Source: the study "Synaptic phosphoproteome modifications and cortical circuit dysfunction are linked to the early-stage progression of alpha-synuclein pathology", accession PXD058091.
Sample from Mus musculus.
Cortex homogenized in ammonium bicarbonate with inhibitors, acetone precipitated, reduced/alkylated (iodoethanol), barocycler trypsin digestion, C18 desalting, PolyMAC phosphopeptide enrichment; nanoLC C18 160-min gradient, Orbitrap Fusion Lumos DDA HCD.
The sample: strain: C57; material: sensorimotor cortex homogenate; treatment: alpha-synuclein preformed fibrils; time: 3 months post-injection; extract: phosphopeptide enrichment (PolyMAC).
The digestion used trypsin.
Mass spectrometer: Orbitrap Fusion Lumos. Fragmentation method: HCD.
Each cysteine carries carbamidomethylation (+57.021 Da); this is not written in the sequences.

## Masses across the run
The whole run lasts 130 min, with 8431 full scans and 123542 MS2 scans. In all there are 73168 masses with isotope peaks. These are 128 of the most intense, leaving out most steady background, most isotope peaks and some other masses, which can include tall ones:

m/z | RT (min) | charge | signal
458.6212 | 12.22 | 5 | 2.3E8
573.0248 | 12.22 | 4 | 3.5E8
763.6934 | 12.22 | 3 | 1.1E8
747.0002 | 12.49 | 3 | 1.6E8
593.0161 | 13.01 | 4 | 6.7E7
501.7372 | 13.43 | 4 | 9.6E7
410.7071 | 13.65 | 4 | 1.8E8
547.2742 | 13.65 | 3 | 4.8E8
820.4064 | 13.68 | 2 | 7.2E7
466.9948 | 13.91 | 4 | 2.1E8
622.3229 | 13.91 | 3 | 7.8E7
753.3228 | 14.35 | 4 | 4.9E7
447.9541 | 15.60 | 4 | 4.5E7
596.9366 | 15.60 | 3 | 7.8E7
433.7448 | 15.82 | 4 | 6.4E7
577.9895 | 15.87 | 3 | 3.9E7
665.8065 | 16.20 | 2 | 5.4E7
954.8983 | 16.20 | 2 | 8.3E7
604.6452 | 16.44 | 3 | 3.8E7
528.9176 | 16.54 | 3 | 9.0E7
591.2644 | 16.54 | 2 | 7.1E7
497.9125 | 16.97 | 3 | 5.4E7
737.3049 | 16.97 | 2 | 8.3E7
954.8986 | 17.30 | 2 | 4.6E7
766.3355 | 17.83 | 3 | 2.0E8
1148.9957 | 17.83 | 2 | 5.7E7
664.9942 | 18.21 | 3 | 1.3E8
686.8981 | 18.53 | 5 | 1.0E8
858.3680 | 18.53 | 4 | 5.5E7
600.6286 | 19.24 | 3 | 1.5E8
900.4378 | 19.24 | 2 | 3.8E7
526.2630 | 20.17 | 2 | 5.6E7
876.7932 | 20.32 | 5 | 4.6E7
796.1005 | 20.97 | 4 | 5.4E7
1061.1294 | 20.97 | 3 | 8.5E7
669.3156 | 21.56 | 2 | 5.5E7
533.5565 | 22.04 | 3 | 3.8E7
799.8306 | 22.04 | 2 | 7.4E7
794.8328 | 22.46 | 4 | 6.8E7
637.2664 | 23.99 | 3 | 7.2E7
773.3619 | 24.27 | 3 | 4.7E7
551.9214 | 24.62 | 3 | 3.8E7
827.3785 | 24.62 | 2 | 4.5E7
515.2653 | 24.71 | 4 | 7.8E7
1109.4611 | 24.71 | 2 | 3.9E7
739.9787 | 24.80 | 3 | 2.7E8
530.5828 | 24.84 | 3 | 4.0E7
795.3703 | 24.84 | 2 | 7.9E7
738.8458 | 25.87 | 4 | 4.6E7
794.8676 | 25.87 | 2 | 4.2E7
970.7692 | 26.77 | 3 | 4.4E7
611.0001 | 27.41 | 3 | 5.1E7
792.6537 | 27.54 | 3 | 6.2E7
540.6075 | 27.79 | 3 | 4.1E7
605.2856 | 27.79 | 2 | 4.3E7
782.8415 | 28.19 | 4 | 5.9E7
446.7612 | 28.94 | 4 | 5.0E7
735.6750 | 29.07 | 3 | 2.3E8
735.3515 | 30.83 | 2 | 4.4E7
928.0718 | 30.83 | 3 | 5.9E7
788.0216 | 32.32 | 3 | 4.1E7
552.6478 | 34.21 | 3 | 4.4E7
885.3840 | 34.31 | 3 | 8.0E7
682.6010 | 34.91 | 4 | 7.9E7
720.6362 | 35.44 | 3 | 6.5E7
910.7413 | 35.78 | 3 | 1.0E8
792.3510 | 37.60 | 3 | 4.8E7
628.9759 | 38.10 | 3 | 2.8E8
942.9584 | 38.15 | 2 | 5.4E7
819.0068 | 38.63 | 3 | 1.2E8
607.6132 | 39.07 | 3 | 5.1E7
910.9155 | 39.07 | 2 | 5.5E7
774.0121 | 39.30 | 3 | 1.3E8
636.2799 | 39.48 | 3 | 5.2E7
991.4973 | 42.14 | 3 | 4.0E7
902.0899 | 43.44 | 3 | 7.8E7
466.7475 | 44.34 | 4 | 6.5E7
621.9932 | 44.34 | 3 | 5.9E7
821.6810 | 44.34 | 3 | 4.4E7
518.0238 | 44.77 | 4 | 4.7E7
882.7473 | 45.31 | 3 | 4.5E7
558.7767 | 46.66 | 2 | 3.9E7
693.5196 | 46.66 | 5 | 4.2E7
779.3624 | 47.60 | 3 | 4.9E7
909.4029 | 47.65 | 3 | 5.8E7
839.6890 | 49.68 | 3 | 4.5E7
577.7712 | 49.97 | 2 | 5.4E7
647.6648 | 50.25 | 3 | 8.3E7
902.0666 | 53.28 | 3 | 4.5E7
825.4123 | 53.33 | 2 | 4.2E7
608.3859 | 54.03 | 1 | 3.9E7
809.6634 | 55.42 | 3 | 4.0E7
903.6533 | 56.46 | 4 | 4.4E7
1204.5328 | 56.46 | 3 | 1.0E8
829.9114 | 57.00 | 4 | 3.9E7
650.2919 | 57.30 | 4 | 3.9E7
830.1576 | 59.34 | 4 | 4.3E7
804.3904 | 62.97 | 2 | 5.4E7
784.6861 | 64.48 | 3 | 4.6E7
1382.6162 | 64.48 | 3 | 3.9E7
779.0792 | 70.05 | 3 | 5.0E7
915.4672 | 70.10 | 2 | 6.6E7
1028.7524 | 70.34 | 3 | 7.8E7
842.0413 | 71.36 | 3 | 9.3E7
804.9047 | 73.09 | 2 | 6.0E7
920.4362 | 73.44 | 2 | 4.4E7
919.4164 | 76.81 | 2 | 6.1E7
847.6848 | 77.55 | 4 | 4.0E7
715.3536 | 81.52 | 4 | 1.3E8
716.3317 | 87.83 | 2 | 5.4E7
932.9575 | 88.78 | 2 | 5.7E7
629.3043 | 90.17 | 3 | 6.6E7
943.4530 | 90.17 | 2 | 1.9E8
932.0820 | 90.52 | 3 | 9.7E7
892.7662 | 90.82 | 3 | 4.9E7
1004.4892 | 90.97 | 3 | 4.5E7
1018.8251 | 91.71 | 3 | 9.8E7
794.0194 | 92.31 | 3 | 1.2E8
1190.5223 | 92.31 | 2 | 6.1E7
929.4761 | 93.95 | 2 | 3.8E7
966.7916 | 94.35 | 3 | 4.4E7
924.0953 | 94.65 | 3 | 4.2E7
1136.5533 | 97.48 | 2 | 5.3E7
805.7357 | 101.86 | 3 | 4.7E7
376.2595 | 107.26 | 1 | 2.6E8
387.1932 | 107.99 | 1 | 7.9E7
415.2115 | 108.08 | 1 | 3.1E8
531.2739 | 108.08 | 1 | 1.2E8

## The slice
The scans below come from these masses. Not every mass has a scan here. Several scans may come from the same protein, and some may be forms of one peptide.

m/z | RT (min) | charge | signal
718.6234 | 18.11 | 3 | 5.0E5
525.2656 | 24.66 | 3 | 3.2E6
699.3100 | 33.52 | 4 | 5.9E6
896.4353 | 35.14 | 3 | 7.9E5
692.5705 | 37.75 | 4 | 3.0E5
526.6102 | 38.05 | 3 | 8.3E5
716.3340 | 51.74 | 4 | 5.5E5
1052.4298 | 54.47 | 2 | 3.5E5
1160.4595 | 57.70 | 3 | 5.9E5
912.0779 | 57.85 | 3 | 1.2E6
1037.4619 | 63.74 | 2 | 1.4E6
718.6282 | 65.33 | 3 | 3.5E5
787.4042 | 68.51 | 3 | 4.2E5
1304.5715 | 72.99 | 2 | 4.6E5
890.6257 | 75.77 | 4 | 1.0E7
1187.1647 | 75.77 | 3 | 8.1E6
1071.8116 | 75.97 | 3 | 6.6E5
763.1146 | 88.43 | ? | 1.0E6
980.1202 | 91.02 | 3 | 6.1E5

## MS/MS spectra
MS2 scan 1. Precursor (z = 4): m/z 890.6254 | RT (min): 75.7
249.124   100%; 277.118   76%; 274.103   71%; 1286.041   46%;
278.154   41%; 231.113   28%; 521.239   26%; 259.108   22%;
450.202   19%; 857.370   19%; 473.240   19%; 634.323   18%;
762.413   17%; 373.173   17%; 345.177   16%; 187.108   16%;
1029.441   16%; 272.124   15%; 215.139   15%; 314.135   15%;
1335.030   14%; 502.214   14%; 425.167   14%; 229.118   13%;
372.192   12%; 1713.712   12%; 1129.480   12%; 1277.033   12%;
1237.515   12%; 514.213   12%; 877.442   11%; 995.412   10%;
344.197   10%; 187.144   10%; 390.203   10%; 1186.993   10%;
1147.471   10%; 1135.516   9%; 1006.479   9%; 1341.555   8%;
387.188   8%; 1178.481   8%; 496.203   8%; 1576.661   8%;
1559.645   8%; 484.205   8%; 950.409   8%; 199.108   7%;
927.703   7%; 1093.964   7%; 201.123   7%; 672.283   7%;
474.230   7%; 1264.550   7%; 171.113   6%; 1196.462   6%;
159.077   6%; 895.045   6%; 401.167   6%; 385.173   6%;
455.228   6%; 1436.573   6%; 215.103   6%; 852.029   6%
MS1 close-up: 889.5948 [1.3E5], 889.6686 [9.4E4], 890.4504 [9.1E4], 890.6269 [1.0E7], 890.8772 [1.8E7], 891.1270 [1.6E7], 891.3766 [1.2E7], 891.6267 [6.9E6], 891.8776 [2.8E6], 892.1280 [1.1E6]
Marked peaks: y_2 +MK 278.15 | y_4 +GD 450.20 | y_5 +A 521.24 | y_6 +L 634.32 | y_7 +K 762.41 | y_8 +D 877.44 | y_9 +E 1006.48 | y_10 +E 1135.52 | y_11 +E 1264.55 | y_20++ 1178.48 | y_23++ +PTD 1335.03 | b_2 +EF 277.12 | b_3 +I 390.20 | y_14-H3PO4 1576.66 | y_15-H3PO4 1713.71 | y_15-H3PO4++ 857.37 | y_16-H3PO4++ 950.41 | y_18-H3PO4++ 1029.44 | y_19-H3PO4++ 1093.96 | y_20-H3PO4++ 1129.48 | y_21-H3PO4++ 1186.99 | y_22-H3PO4++ 1237.52 | y_23-H3PO4++ 1286.04 | b_2-H2O 259.11 | b_3-H2O 372.19 | b_4-H2O 473.24 | a_2 249.12 | internal-TG 159.08 | internal-PT-CO 171.11 | internal-DV-CO 187.11 | internal-IT-CO 187.14 | internal-PT 199.11 | internal-VE-CO 201.12 | internal-DV 215.10 | internal-IT 215.14 | internal-VE 229.12 | internal-GDV 272.12 | internal-TGD 274.10 | internal-PTD 314.14 | internal-EDK 373.17 | internal-PTDA 385.17 | internal-ITGD 387.19 | internal-GDVE 401.17 | internal-EEDK 502.21 | internal-PTDAE 514.21
Hits:
1. EFITGDVEPTDAESAWHS(+79.97)ENEEEDKLAGDMK [99%]
Source protein: Nucleosome assembly protein 1-like 4 (Nap1l4, Q78ZA7)

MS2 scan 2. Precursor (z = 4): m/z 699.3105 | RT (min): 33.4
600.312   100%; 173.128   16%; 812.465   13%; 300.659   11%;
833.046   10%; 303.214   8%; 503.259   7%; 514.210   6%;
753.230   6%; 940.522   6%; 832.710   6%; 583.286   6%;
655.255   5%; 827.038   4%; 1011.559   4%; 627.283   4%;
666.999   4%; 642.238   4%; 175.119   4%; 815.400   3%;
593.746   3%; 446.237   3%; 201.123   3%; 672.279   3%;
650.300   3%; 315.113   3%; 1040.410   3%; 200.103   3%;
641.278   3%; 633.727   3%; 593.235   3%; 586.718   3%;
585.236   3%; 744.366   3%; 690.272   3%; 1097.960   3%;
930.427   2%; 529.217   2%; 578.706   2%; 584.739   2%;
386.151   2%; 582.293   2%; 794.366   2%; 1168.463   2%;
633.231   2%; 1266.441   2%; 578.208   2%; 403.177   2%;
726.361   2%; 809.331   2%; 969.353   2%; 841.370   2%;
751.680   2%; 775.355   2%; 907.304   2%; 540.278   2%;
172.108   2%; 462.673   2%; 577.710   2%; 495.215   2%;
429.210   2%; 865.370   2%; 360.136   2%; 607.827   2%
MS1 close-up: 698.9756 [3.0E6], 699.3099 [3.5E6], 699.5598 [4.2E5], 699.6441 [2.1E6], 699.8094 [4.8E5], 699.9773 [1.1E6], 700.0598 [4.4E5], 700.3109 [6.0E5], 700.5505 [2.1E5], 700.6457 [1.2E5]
Marked peaks: y_1 +R 175.12 | y_5 503.26 | y_6 +P 600.31 | y_6++ 300.66 | y_4-NH3++ 200.10 | y_6-H2O 582.29 | y_6-NH3 583.29 | y_13-H2O++ 655.26 | internal-TV-CO 173.13 | internal-TV 201.12
Hits:
1. QSQTKSSRM(+15.99)ETVSNAS(+79.97)SSSNPSSPGR as its M+1 isotope [10%]
2. QSQTKSSRM(+15.99)ETVSNASSS(+79.97)SNPSSPGR as its M+1 isotope [10%]
3. QSQTKSSRM(+15.99)ETVSNASSSS(+79.97)NPSSPGR as its M+1 isotope [10%]
4. QSQTKSSRM(+15.99)ETVSNASS(+79.97)SSNPSSPGR as its M+1 isotope [10%]
5. anything else [60%]
The peaks do not settle the modification site.
Source protein: Sister chromatid cohesion protein PDS5 homolog B (Pds5b, Q4VA53), if the peptide is right

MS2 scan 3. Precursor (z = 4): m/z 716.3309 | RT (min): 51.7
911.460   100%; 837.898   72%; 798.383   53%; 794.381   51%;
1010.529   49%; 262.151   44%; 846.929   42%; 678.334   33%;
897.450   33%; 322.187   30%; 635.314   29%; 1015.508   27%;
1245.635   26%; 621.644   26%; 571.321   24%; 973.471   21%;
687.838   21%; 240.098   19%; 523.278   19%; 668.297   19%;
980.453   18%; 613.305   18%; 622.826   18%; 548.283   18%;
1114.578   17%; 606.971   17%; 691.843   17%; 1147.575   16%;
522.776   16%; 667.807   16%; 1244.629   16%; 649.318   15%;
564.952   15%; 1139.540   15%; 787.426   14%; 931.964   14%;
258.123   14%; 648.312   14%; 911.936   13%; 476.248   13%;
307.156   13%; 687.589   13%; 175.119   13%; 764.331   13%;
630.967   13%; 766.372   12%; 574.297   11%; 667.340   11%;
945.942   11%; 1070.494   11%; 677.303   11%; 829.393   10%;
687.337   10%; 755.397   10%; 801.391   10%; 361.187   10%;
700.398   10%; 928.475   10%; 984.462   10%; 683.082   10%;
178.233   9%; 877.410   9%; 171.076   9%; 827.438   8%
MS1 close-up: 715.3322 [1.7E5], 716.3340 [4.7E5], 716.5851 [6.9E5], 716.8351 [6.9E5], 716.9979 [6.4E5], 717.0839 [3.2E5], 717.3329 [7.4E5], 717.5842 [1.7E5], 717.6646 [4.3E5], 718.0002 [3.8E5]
Marked peaks: y_1 +R 175.12 | y_2 +F 322.19 | y_4 +PE 548.28 | y_5 +S 635.31 | y_6 +Y 798.38 | y_7 +L 911.46 | y_8 +V 1010.53 | y_9++ +H 574.30 | y_10 +P 1244.63 | y_10++ 622.83 | y_14++ 794.38 | y_15++ +S 837.90 | b_6 700.40 | b_7 +S 787.43 | y_17-H3PO4++ 945.94 | p-H3PO4++++ 691.84
Hits:
1. KKNVTESSS(+79.97)FSGGDNPHVLYSPEFR [65%]
2. KKNVTESS(+79.97)SFSGGDNPHVLYSPEFR [20%]
3. KKNVTES(+79.97)SSFSGGDNPHVLYSPEFR [5%]
4. KKNVTESSSFS(+79.97)GGDNPHVLYSPEFR [5%]
The peaks do not settle the modification site.
Source protein: Myelin-associated glycoprotein (Mag, P20917)

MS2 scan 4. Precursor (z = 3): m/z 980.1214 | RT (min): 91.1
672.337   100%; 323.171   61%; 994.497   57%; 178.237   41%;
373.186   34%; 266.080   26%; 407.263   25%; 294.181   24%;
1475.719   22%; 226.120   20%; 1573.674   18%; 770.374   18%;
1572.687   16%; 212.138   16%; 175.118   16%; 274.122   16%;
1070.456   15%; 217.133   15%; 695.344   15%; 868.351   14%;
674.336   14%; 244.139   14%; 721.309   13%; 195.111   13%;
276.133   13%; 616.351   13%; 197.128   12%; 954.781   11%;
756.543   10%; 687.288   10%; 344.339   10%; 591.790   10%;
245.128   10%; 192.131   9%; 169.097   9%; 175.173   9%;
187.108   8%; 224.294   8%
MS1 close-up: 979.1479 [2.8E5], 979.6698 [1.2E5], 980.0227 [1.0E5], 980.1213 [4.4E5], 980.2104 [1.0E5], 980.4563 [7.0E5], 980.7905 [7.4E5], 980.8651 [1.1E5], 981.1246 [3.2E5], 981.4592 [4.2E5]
Marked peaks: y_2 +CS 266.08 | y_6 672.34 | y_9 +PPQ 994.50 | b_2 +RS 244.14 | b_8 868.35 | b_14 1572.69 | b_7-H2O 721.31 | b_8-H3PO4 770.37 | internal-PPV 294.18 | internal-QPP 323.17 | internal-FQP 373.19 | internal-PPVL 407.26 | internal-PFQPPQ 695.34
Hits:
1. RSS(+79.97)AGSLESNVEFQPFQPPQPPVLCS [25%]
2. RSSAGS(+79.97)LESNVEFQPFQPPQPPVLCS [20%]
3. RS(+79.97)SAGSLESNVEFQPFQPPQPPVLCS [15%]
4. anything else [40%]
The peaks do not settle the modification site.
Source protein: IQ motif and SEC7 domain-containing protein 1 (Iqsec1, Q8R0S2), if the peptide is right

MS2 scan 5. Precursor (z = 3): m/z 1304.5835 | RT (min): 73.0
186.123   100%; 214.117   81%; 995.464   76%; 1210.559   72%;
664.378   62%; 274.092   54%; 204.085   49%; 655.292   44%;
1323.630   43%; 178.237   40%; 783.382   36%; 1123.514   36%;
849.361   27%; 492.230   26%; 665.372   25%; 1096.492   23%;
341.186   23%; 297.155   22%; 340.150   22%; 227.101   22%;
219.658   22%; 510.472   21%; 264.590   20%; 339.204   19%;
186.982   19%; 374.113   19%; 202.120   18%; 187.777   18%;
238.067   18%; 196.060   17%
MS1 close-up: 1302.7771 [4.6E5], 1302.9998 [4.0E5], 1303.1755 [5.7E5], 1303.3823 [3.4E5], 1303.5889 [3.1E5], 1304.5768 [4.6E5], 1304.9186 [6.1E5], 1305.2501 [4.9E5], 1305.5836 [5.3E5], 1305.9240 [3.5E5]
Marked peaks: y_4 492.23 | y_5 +Y 655.29 | y_6 +K 783.38 | y_8 +PD 995.46 | y_10 +GA 1123.51 | y_11 +S 1210.56 | y_12 +I 1323.63 | b_2 +NV 214.12 | b_3-H2O 297.16 | a_2 186.12 | internal-PE 227.10
Hits:
1. NVTESSSFSGGDNPHVLYS(+79.97)PEFRISGAPDKYESEK as its M+1 isotope [20%]
2. NVT(+79.97)ESSSFSGGDNPHVLYSPEFRISGAPDKYESEK as its M+1 isotope [5%]
3. NVTESSSFSGGDNPHVLYSPEFRIS(+79.97)GAPDKYESEK as its M+1 isotope [5%]
4. NVTESS(+79.97)SFSGGDNPHVLYSPEFRISGAPDKYESEK as its M+1 isotope [5%]
5. anything else [65%]
The peaks do not settle the modification site.
Source protein: Myelin-associated glycoprotein (Mag, P20917), if the peptide is right

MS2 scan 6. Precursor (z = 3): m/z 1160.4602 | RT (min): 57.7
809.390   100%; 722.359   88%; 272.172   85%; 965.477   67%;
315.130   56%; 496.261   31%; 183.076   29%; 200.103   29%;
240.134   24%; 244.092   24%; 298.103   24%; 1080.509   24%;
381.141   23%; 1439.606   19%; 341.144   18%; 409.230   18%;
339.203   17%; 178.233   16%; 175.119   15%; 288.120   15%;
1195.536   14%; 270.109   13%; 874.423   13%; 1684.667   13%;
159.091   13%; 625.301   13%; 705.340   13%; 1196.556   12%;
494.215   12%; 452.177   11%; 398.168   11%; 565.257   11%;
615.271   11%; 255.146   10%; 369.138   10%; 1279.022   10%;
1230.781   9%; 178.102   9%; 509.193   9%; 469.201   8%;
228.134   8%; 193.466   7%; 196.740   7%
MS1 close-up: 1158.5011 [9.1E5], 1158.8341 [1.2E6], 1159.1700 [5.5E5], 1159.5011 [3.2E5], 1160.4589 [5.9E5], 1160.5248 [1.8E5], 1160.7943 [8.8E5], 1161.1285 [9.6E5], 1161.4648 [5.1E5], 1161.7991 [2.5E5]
Marked peaks: y_1 +R 175.12 | y_2 +P 272.17 | y_3 +H 409.23 | y_4 +S 496.26 | y_5 +E 625.30 | y_6 +P 722.36 | y_7 +S 809.39 | y_9 +GV 965.48 | y_10 +D 1080.51 | y_11 +D 1195.54 | y_13 +ED 1439.61 | b_2 +AQ 200.10 | b_3 +D 315.13 | b_7 615.27 | y_2-NH3 255.15 | b_2-NH3 183.08 | b_3-NH3 298.10 | b_4-NH3 369.14 | b_5-H2O 469.20 | internal-AGV 228.13 | internal-QD 244.09 | internal-DAT-H2O 270.11 | internal-DAT 288.12 | Imm-W 159.09
Hits:
1. AQDATAGVLWNEEDT(+79.97)DEDEDDDGVSPESHPR [85%]
2. anything else [15%]
Source protein: 28S rRNA (cytosine-C(5))-methyltransferase (Nop2, Q922K7)

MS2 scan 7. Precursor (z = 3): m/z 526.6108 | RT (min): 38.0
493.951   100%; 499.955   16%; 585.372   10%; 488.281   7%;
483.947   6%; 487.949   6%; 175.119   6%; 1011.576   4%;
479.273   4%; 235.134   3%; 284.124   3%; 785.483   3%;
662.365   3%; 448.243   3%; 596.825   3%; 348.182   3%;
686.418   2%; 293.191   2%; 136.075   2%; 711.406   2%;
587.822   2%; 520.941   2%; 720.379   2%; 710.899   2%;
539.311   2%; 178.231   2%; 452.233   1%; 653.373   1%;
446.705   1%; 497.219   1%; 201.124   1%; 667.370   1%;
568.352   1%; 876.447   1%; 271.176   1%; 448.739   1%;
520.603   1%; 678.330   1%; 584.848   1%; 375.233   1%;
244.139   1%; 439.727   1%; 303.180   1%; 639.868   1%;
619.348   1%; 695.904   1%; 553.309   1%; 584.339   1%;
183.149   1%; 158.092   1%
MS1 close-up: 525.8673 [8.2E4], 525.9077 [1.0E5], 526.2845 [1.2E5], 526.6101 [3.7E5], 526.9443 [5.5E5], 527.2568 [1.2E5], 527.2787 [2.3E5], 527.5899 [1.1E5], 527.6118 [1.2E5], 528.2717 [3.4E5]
Marked peaks: y_1 +R 175.12 | y_3 +SL 375.23 | y_5 +PI 585.37 | y_5++ 293.19 | y_6 +T 686.42 | y_7 +V 785.48 | y_9 +PE 1011.58 | y_10++ +R 584.34 | b_2 +RS 244.14 | b_4++ +S(+79.97)R 284.12 | b_7++ +PEV 446.71 | y_1-NH3 158.09 | y_2-NH3 271.18 | y_5-NH3 568.35 | y_12-H3PO4++ 662.37 | b_4-H3PO4++ 235.13 | b_6-H3PO4++ 348.18 | b_8-H3PO4++ 448.24 | b_10-H3PO4++ 553.31 | b_11-H3PO4++ 596.83 | b_12-H3PO4++ 653.37 | p-H3PO4+++ 493.95 | p-H2O+++ 520.60 | p-NH3+++ 520.94 | internal-VT 201.12
Hits:
1. RSS(+79.97)RPEVTPISLR [85%]
2. RS(+79.97)SRPEVTPISLR [15%]
The peaks do not settle the modification site.
Source protein: GAS2-like protein 1 (Gas2l1, Q8JZP9)

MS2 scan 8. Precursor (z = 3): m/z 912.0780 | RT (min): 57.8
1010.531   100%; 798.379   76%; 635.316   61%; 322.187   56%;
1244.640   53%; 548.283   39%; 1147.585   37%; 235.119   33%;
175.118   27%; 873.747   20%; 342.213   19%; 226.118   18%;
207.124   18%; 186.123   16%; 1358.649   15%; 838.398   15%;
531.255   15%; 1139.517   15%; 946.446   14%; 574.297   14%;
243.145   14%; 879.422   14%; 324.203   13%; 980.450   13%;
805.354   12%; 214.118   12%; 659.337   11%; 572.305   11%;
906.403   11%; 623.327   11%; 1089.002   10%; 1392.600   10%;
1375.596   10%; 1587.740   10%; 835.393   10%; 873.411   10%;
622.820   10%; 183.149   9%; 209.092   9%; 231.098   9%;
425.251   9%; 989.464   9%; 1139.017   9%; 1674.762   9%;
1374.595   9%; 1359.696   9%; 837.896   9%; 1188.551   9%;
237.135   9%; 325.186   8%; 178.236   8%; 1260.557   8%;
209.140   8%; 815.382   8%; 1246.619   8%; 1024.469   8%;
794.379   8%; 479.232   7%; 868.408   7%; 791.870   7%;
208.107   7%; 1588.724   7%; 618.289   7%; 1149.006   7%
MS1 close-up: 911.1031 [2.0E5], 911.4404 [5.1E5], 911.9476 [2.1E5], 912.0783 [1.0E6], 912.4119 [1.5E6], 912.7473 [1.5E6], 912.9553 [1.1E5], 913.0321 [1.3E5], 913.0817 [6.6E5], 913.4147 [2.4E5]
Marked peaks: y_1 +R 175.12 | y_2 +F 322.19 | y_3++ +E 226.12 | y_4 +P 548.28 | y_5 +S 635.32 | y_6 +Y 798.38 | y_8 +VL 1010.53 | y_9 +H 1147.59 | y_9++ 574.30 | y_10 +P 1244.64 | y_10++ 622.82 | y_14 1587.74 | y_14++ 794.38 | y_15++ +S 837.90 | b_2 +KN 243.15 | b_3 +V 342.21 | b_5 +TE 572.31 | b_6 +S 659.34 | y_4-NH3 531.26 | y_5-NH3 618.29 | y_18-H3PO4++ 989.46 | b_3-H2O 324.20 | b_3-NH3 325.19 | b_4-H2O 425.25 | b_8-H3PO4 815.38 | b_14-H3PO4 1392.60 | p-H3PO4+++ 879.42 | p-NH3+++ 906.40 | internal-NV-CO 186.12 | internal-PH-CO 207.12 | internal-HV-CO 209.14 | internal-NV 214.12 | internal-TE 231.10 | internal-PH 235.12 | internal-HV 237.14 | y_10++ iso1 623.33 | y_15++ iso1 838.40
Hits:
1. KNVTESS(+79.97)SFSGGDNPHVLYSPEFR [55%]
2. KNVTESSS(+79.97)FSGGDNPHVLYSPEFR [40%]
The peaks do not settle the modification site.
Source protein: Myelin-associated glycoprotein (Mag, P20917)

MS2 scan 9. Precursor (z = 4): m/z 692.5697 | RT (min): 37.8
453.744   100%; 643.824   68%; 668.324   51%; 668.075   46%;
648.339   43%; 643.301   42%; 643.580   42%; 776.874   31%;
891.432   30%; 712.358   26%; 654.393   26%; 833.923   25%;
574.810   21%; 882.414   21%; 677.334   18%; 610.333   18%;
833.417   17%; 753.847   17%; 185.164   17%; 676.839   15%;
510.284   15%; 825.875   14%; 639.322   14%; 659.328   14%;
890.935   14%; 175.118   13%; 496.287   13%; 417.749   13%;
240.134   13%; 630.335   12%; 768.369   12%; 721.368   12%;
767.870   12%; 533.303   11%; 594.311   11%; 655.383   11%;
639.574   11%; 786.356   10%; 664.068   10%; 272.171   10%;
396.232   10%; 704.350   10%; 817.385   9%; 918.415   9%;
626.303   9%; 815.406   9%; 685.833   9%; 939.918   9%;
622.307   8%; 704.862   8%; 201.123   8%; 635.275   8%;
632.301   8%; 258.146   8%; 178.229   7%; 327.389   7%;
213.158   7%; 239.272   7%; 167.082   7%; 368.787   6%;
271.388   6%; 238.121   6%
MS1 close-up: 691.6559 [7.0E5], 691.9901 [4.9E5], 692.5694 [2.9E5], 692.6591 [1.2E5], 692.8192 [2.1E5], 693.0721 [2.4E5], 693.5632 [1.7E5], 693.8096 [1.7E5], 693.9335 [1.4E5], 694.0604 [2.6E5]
Marked peaks: y_1 +R 175.12 | y_5 533.30 | y_6 +D 648.34 | b_6 654.39 | b_7++ +H 396.23 | b_8++ +D 453.74 | b_9++ +L 510.28 | b_10++ +E 574.81 | b_11++ +A 610.33 | y_5-H2O++ 258.15 | y_15-H3PO4++ 825.88 | y_16-H3PO4++ 882.41 | y_17-H3PO4++ 939.92 | p-H3PO4++++ 668.08 | p-H3PO4++++ iso1 668.32
Hits:
1. RPVVTTHDLEAPS(+79.97)RANS(+79.97)QDSLASR [85%]
2. anything else [15%]
Source protein: Microtubule-associated protein 1S (Map1s, Q8C052)

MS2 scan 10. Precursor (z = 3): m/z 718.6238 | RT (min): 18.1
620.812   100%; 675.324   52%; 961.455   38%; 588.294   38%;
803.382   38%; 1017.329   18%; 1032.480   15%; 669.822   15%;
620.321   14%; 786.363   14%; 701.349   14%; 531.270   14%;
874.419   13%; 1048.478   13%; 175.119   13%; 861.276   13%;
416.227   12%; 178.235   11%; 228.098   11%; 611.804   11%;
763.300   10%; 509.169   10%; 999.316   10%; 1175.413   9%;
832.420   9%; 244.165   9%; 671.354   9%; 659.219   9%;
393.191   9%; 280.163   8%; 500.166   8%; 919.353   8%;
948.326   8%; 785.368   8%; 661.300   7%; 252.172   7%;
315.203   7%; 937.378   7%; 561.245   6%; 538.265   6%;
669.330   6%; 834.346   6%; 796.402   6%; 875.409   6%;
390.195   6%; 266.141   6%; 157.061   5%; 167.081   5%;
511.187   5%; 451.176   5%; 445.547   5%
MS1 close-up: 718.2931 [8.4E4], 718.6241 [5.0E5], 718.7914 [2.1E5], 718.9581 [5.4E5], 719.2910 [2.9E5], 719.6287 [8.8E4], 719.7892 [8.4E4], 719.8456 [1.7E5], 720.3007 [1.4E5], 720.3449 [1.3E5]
Marked peaks: y_1 +R 175.12 | y_5 531.27 | y_5++ 266.14 | y_6 +G 588.29 | y_7 +S 675.32 | y_8 +Q 803.38 | y_9 +A 874.42 | y_10 +S 961.46 | y_11 +S 1048.48 | y_18++ 834.35 | b_5 659.22 | b_7 +SD 861.28 | y_8-H2O 785.37 | y_8-NH3 786.36 | y_8-H2O++ 393.19 | b_5-H3PO4 561.25 | b_7-H3PO4 763.30 | b_9-H2O 1017.33 | b_9-H2O++ 509.17
Hits:
1. RYS(+79.97)GDSDSSASSAQSGPMGAR [98%]
Source protein: GAS2-like protein 1 (Gas2l1, Q8JZP9)

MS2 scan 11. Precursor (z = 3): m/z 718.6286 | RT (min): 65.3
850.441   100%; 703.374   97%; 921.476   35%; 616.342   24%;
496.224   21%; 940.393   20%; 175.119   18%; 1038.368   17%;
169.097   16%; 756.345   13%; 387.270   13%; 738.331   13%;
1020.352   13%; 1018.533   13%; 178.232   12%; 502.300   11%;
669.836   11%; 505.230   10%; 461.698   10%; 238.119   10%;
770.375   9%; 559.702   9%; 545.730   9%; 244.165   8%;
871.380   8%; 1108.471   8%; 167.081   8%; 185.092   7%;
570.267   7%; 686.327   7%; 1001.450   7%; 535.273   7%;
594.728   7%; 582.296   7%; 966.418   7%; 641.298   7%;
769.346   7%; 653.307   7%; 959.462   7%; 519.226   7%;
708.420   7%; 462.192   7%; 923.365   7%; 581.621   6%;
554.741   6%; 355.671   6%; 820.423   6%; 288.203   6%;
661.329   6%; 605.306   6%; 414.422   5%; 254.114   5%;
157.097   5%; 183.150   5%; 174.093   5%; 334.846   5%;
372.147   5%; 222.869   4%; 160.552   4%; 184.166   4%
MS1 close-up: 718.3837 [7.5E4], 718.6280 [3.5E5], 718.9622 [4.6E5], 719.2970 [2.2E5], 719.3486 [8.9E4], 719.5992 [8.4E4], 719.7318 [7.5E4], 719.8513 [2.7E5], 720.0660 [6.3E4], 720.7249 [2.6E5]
Marked peaks: y_1 +R 175.12 | y_2 +I 288.20 | y_3 +V 387.27 | y_4 +D 502.30 | y_5 +N 616.34 | y_6 +S 703.37 | y_7 +F 850.44 | y_8 +A 921.48 | y_9 +P 1018.53 | b_5-H3PO4 570.27 | b_6-H3PO4 756.35 | b_8-H3PO4 1038.37 | internal-PA 169.10
Hits:
1. ETRNS(+79.97)WDS(+79.97)PAFSNDVIR [70%]
2. ET(+79.97)RNSWDS(+79.97)PAFSNDVIR [30%]
The peaks do not settle the modification site.
Source protein: IQ motif and SEC7 domain-containing protein 1 (Iqsec1, Q8R0S2)

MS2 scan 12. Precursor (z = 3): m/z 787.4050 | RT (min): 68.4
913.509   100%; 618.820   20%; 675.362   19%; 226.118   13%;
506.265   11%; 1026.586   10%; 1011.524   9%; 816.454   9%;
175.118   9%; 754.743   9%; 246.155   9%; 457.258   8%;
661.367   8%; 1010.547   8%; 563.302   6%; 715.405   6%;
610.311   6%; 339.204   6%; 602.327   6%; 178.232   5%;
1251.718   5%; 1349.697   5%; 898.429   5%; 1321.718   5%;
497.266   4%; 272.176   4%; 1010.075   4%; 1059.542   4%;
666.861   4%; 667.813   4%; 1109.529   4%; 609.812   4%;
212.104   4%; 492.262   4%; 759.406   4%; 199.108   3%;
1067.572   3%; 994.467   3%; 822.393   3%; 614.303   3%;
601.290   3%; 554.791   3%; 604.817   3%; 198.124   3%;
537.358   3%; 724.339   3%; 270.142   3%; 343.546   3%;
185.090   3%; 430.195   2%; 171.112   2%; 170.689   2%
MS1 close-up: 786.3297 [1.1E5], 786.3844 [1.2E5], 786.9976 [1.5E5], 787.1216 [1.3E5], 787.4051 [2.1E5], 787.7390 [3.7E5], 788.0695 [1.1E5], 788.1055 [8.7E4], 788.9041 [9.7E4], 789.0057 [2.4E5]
Marked peaks: y_1 +R 175.12 | y_2 +A 246.16 | b_8 898.43 | b_11++ +PRG 604.82 | b_12 +I 1321.72 | b_12++ 661.37 | b_15-H2O++ 816.45
Hits:
1. HHHVAGMKPRGIKEAVST(+79.97)PAR as its M+1 isotope [15%]
2. HHHVAGMKPRGIKEAVS(+79.97)TPAR as its M+1 isotope [10%]
3. LGSEGRACQPVPRQLT(+79.97)ELLR [10%]
4. anything else [65%]
Source protein: Coiled-coil domain containing 50 (Ccdc50, A0A668KL36), if the peptide is right

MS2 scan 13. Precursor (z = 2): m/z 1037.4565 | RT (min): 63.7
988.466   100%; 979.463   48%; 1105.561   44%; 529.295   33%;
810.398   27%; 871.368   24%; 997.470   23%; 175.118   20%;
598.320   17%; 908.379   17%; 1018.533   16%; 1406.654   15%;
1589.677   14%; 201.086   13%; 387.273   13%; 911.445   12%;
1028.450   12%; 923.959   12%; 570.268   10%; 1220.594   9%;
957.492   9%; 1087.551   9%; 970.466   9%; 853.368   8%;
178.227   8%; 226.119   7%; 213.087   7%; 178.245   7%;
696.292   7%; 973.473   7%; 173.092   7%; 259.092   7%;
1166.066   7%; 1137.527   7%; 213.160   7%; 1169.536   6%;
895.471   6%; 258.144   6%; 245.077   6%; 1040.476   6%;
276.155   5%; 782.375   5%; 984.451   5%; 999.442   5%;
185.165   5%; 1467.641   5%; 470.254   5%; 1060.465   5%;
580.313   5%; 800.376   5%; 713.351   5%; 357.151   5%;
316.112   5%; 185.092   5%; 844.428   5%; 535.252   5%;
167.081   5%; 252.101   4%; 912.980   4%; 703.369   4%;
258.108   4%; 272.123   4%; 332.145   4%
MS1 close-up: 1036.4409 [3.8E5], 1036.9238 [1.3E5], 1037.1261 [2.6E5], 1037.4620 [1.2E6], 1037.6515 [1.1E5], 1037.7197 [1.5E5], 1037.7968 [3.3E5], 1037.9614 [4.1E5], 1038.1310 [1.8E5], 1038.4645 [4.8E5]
Marked peaks: y_1 +R 175.12 | y_3 +VI 387.27 | y_6 +SND 703.37 | y_9 +PAF 1018.53 | y_10 +S 1105.56 | y_11 +D 1220.59 | y_12 +W 1406.65 | y_5-H2O 598.32 | y_10-H2O 1087.55 | y_16-H3PO4++ 923.96 | b_2-H2O 213.09 | b_5-H3PO4 570.27 | b_7-H3PO4 871.37 | b_14-H3PO4 1589.68 | p-H3PO4++ 988.47 | p-H2O++ 1028.45 | internal-SP-H2O 167.08 | internal-SP 185.09 | internal-VI-CO 185.17 | internal-VI 213.16
Hits:
1. ETRNS(+79.97)WDSPAFSNDVIR [75%]
2. ET(+79.97)RNSWDSPAFSNDVIR [20%]
The peaks do not settle the modification site.
Source protein: IQ motif and SEC7 domain-containing protein 1 (Iqsec1, Q8R0S2)

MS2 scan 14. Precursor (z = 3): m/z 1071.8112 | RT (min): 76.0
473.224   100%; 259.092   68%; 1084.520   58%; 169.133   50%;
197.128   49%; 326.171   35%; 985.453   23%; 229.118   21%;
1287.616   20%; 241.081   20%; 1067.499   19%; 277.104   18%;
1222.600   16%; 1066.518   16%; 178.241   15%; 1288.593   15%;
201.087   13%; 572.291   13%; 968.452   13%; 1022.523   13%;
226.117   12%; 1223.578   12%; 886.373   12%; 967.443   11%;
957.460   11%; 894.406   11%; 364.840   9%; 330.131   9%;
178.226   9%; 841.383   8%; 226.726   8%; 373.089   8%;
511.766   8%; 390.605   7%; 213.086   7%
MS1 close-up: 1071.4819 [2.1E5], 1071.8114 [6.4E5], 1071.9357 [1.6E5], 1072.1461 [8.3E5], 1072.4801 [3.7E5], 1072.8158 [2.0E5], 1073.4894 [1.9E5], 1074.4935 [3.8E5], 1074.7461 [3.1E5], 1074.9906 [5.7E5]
Marked peaks: y_2 +EE 277.10 | y_4 +PV 473.22 | y_5 +V 572.29 | y_17++ 967.44 | b_2 +AE 201.09 | b_3 +E 330.13 | y_2-H2O 259.09 | internal-PVE 326.17
Hits:
1. AEEAAQENASDYLAIPS(+79.97)ENKENSVVPVEE as its M+1 isotope [20%]
2. AEEAAQENAS(+79.97)DYLAIPSENKENSVVPVEE as its M+1 isotope [15%]
3. AEEAAQENASDYLAIPSENKENS(+79.97)VVPVEE as its M+1 isotope [10%]
4. AEEAAQENASDY(+79.97)LAIPSENKENSVVPVEE as its M+1 isotope [10%]
5. anything else [45%]
The peaks do not settle the modification site.
Source protein: Sodium channel regulatory subunit beta-3 (Scn3b, Q8BHK2), if the peptide is right

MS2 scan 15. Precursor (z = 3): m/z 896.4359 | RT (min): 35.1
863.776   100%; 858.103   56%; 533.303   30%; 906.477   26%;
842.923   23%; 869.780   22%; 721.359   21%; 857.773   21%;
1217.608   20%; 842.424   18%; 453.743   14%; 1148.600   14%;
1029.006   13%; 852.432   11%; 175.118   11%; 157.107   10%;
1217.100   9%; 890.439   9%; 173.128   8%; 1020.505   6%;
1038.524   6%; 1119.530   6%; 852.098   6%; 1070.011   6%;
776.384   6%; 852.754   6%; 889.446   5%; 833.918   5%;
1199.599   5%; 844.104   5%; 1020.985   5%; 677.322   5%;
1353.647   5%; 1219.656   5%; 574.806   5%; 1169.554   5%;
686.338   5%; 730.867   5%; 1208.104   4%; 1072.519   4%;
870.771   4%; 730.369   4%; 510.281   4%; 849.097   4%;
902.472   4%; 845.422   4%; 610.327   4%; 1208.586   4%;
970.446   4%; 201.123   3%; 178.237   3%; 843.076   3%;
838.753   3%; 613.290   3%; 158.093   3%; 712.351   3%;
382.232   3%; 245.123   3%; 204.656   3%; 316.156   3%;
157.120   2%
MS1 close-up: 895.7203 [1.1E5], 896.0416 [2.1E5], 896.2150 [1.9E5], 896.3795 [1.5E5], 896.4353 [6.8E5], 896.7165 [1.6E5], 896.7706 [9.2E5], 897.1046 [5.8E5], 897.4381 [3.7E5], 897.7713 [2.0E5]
Relative to scan 9, the neutral mass is about 79.96 Da lighter. Recurring here: that scan's b_8++, b_9++, b_10++, b_11++, y_1 and y_5.
Marked peaks: y_1 +R 175.12 | y_5 533.30 | y_7 +QD 776.38 | b_8 906.48 | b_8++ 453.74 | b_9++ +L 510.28 | b_10 +E 1148.60 | b_10++ 574.81 | b_11 +A 1219.66 | b_11++ 610.33 | y_1-H2O 157.11 | y_1-NH3 158.09 | y_2-NH3 245.12 | y_3-NH3 316.16 | y_8-H3PO4 845.42 | y_14-H3PO4++ 721.36 | y_16-H3PO4++ 842.42 | y_22-H2O++ 1208.59 | y_23-H3PO4++ 1217.10 | b_8-NH3 889.45 | b_19-H3PO4++ 1029.01 | b_20-H3PO4++ 1072.52 | b_21-NH3++ 1169.55 | b_23-H3PO4++ 1208.10 | p-H3PO4+++ 863.78 | p-H2O+++ 890.44 | internal-VT-CO 173.13 | internal-VT 201.12 | y_16-H3PO4++ iso1 842.92 | y_23-H3PO4++ iso1 1217.61
Hits:
1. RPVVTTHDLEAPSRANS(+79.97)QDSLASR [75%]
2. RPVVTTHDLEAPS(+79.97)RANSQDSLASR [15%]
The peaks do not settle the modification site.
Source protein: Microtubule-associated protein 1S (Map1s, Q8C052)

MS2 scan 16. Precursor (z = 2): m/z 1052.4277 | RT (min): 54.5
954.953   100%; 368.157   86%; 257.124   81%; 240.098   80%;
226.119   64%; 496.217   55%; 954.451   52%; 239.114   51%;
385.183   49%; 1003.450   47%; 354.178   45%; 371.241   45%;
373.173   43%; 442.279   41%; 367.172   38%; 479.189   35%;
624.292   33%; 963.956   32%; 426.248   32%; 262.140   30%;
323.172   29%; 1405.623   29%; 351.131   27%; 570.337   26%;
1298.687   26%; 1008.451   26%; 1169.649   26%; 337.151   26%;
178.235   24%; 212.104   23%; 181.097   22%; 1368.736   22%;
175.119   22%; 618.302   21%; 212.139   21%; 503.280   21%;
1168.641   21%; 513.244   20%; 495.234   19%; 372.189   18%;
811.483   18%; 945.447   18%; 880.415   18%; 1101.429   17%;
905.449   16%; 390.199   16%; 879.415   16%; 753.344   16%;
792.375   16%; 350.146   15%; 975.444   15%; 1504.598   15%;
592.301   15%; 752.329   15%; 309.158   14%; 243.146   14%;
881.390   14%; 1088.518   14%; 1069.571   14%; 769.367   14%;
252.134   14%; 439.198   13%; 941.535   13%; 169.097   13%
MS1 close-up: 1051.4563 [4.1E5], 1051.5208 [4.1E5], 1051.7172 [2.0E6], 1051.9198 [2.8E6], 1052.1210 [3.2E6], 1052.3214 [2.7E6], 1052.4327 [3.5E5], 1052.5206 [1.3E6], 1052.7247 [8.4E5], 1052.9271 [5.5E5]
Marked peaks: y_2 +DK 262.14 | y_3 +Q 390.20 | y_4 +L 503.28 | y_5 +D 618.30 | y_7 +SS 792.38 | y_8 +L 905.45 | y_3-H2O 372.19 | y_3-NH3 373.17 | b_4-H3PO4 426.25 | b_9-H3PO4 1101.43 | p-H3PO4++ 1003.45
Hits:
1. S(+79.97)RSLS(+79.97)ESYELSSDLQDK [30%]
2. S(+79.97)RSLSES(+79.97)YELSSDLQDK [20%]
3. S(+79.97)RSLSESY(+79.97)ELSSDLQDK [20%]
4. anything else [30%]
The peaks do not settle the modification site.
Source protein: IQ motif and SEC7 domain-containing protein 1 (Iqsec1, Q8R0S2), if the peptide is right

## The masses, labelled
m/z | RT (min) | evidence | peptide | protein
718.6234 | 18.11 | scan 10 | RYS(+79.97)GDSDSSASSAQSGPMGAR | Gas2l1
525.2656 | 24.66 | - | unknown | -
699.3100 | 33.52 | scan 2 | QSQTKSSRM(+15.99)ETVSNAS(+79.97)SSSNPSSPGR as its M+1 isotope (only a guess) | Pds5b, if the peptide is right
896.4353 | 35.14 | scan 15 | RPVVTTHDLEAPSRANS(+79.97)QDSLASR (site uncertain) | Map1s
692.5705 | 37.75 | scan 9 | RPVVTTHDLEAPS(+79.97)RANS(+79.97)QDSLASR | Map1s
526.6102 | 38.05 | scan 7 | RSS(+79.97)RPEVTPISLR (site uncertain) | Gas2l1
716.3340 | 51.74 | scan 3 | KKNVTESSS(+79.97)FSGGDNPHVLYSPEFR (site uncertain) | Mag
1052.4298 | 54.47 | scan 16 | S(+79.97)RSLS(+79.97)ESYELSSDLQDK (only a guess) | Iqsec1, if the peptide is right
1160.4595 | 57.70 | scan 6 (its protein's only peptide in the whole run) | AQDATAGVLWNEEDT(+79.97)DEDEDDDGVSPESHPR | Nop2 (rests on one peptide)
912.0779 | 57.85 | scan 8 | KNVTESS(+79.97)SFSGGDNPHVLYSPEFR (site uncertain) | Mag
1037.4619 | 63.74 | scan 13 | ETRNS(+79.97)WDSPAFSNDVIR (site uncertain) | Iqsec1
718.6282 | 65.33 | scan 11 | ETRNS(+79.97)WDS(+79.97)PAFSNDVIR (site uncertain) | Iqsec1
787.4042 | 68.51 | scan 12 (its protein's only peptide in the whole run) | HHHVAGMKPRGIKEAVST(+79.97)PAR as its M+1 isotope (only a guess) | Ccdc50, if the peptide is right (rests on one peptide)
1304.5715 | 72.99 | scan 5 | NVTESSSFSGGDNPHVLYS(+79.97)PEFRISGAPDKYESEK as its M+1 isotope (only a guess) | Mag, if the peptide is right
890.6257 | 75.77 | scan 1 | EFITGDVEPTDAESAWHS(+79.97)ENEEEDKLAGDMK | Nap1l4
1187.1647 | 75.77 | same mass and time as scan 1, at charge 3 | EFITGDVEPTDAESAWHS(+79.97)ENEEEDKLAGDMK | Nap1l4
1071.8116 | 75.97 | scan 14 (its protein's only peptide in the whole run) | AEEAAQENASDYLAIPS(+79.97)ENKENSVVPVEE as its M+1 isotope (only a guess) | Scn3b, if the peptide is right (rests on one peptide)
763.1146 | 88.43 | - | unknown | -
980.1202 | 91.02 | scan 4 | RSS(+79.97)AGSLESNVEFQPFQPPQPPVLCS (only a guess) | Iqsec1, if the peptide is right

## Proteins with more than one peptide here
- Scans 3 and 8: 2 peptides of Myelin-associated glycoprotein (Mag, P20917). These scans cover residues 539-563 of its 627 residues. Scan 5 may belong here too.
- Scans 7 and 10: 2 peptides of GAS2-like protein 1 (Gas2l1, Q8JZP9). These scans cover residues 314-326 and 350-370 of its 678 residues.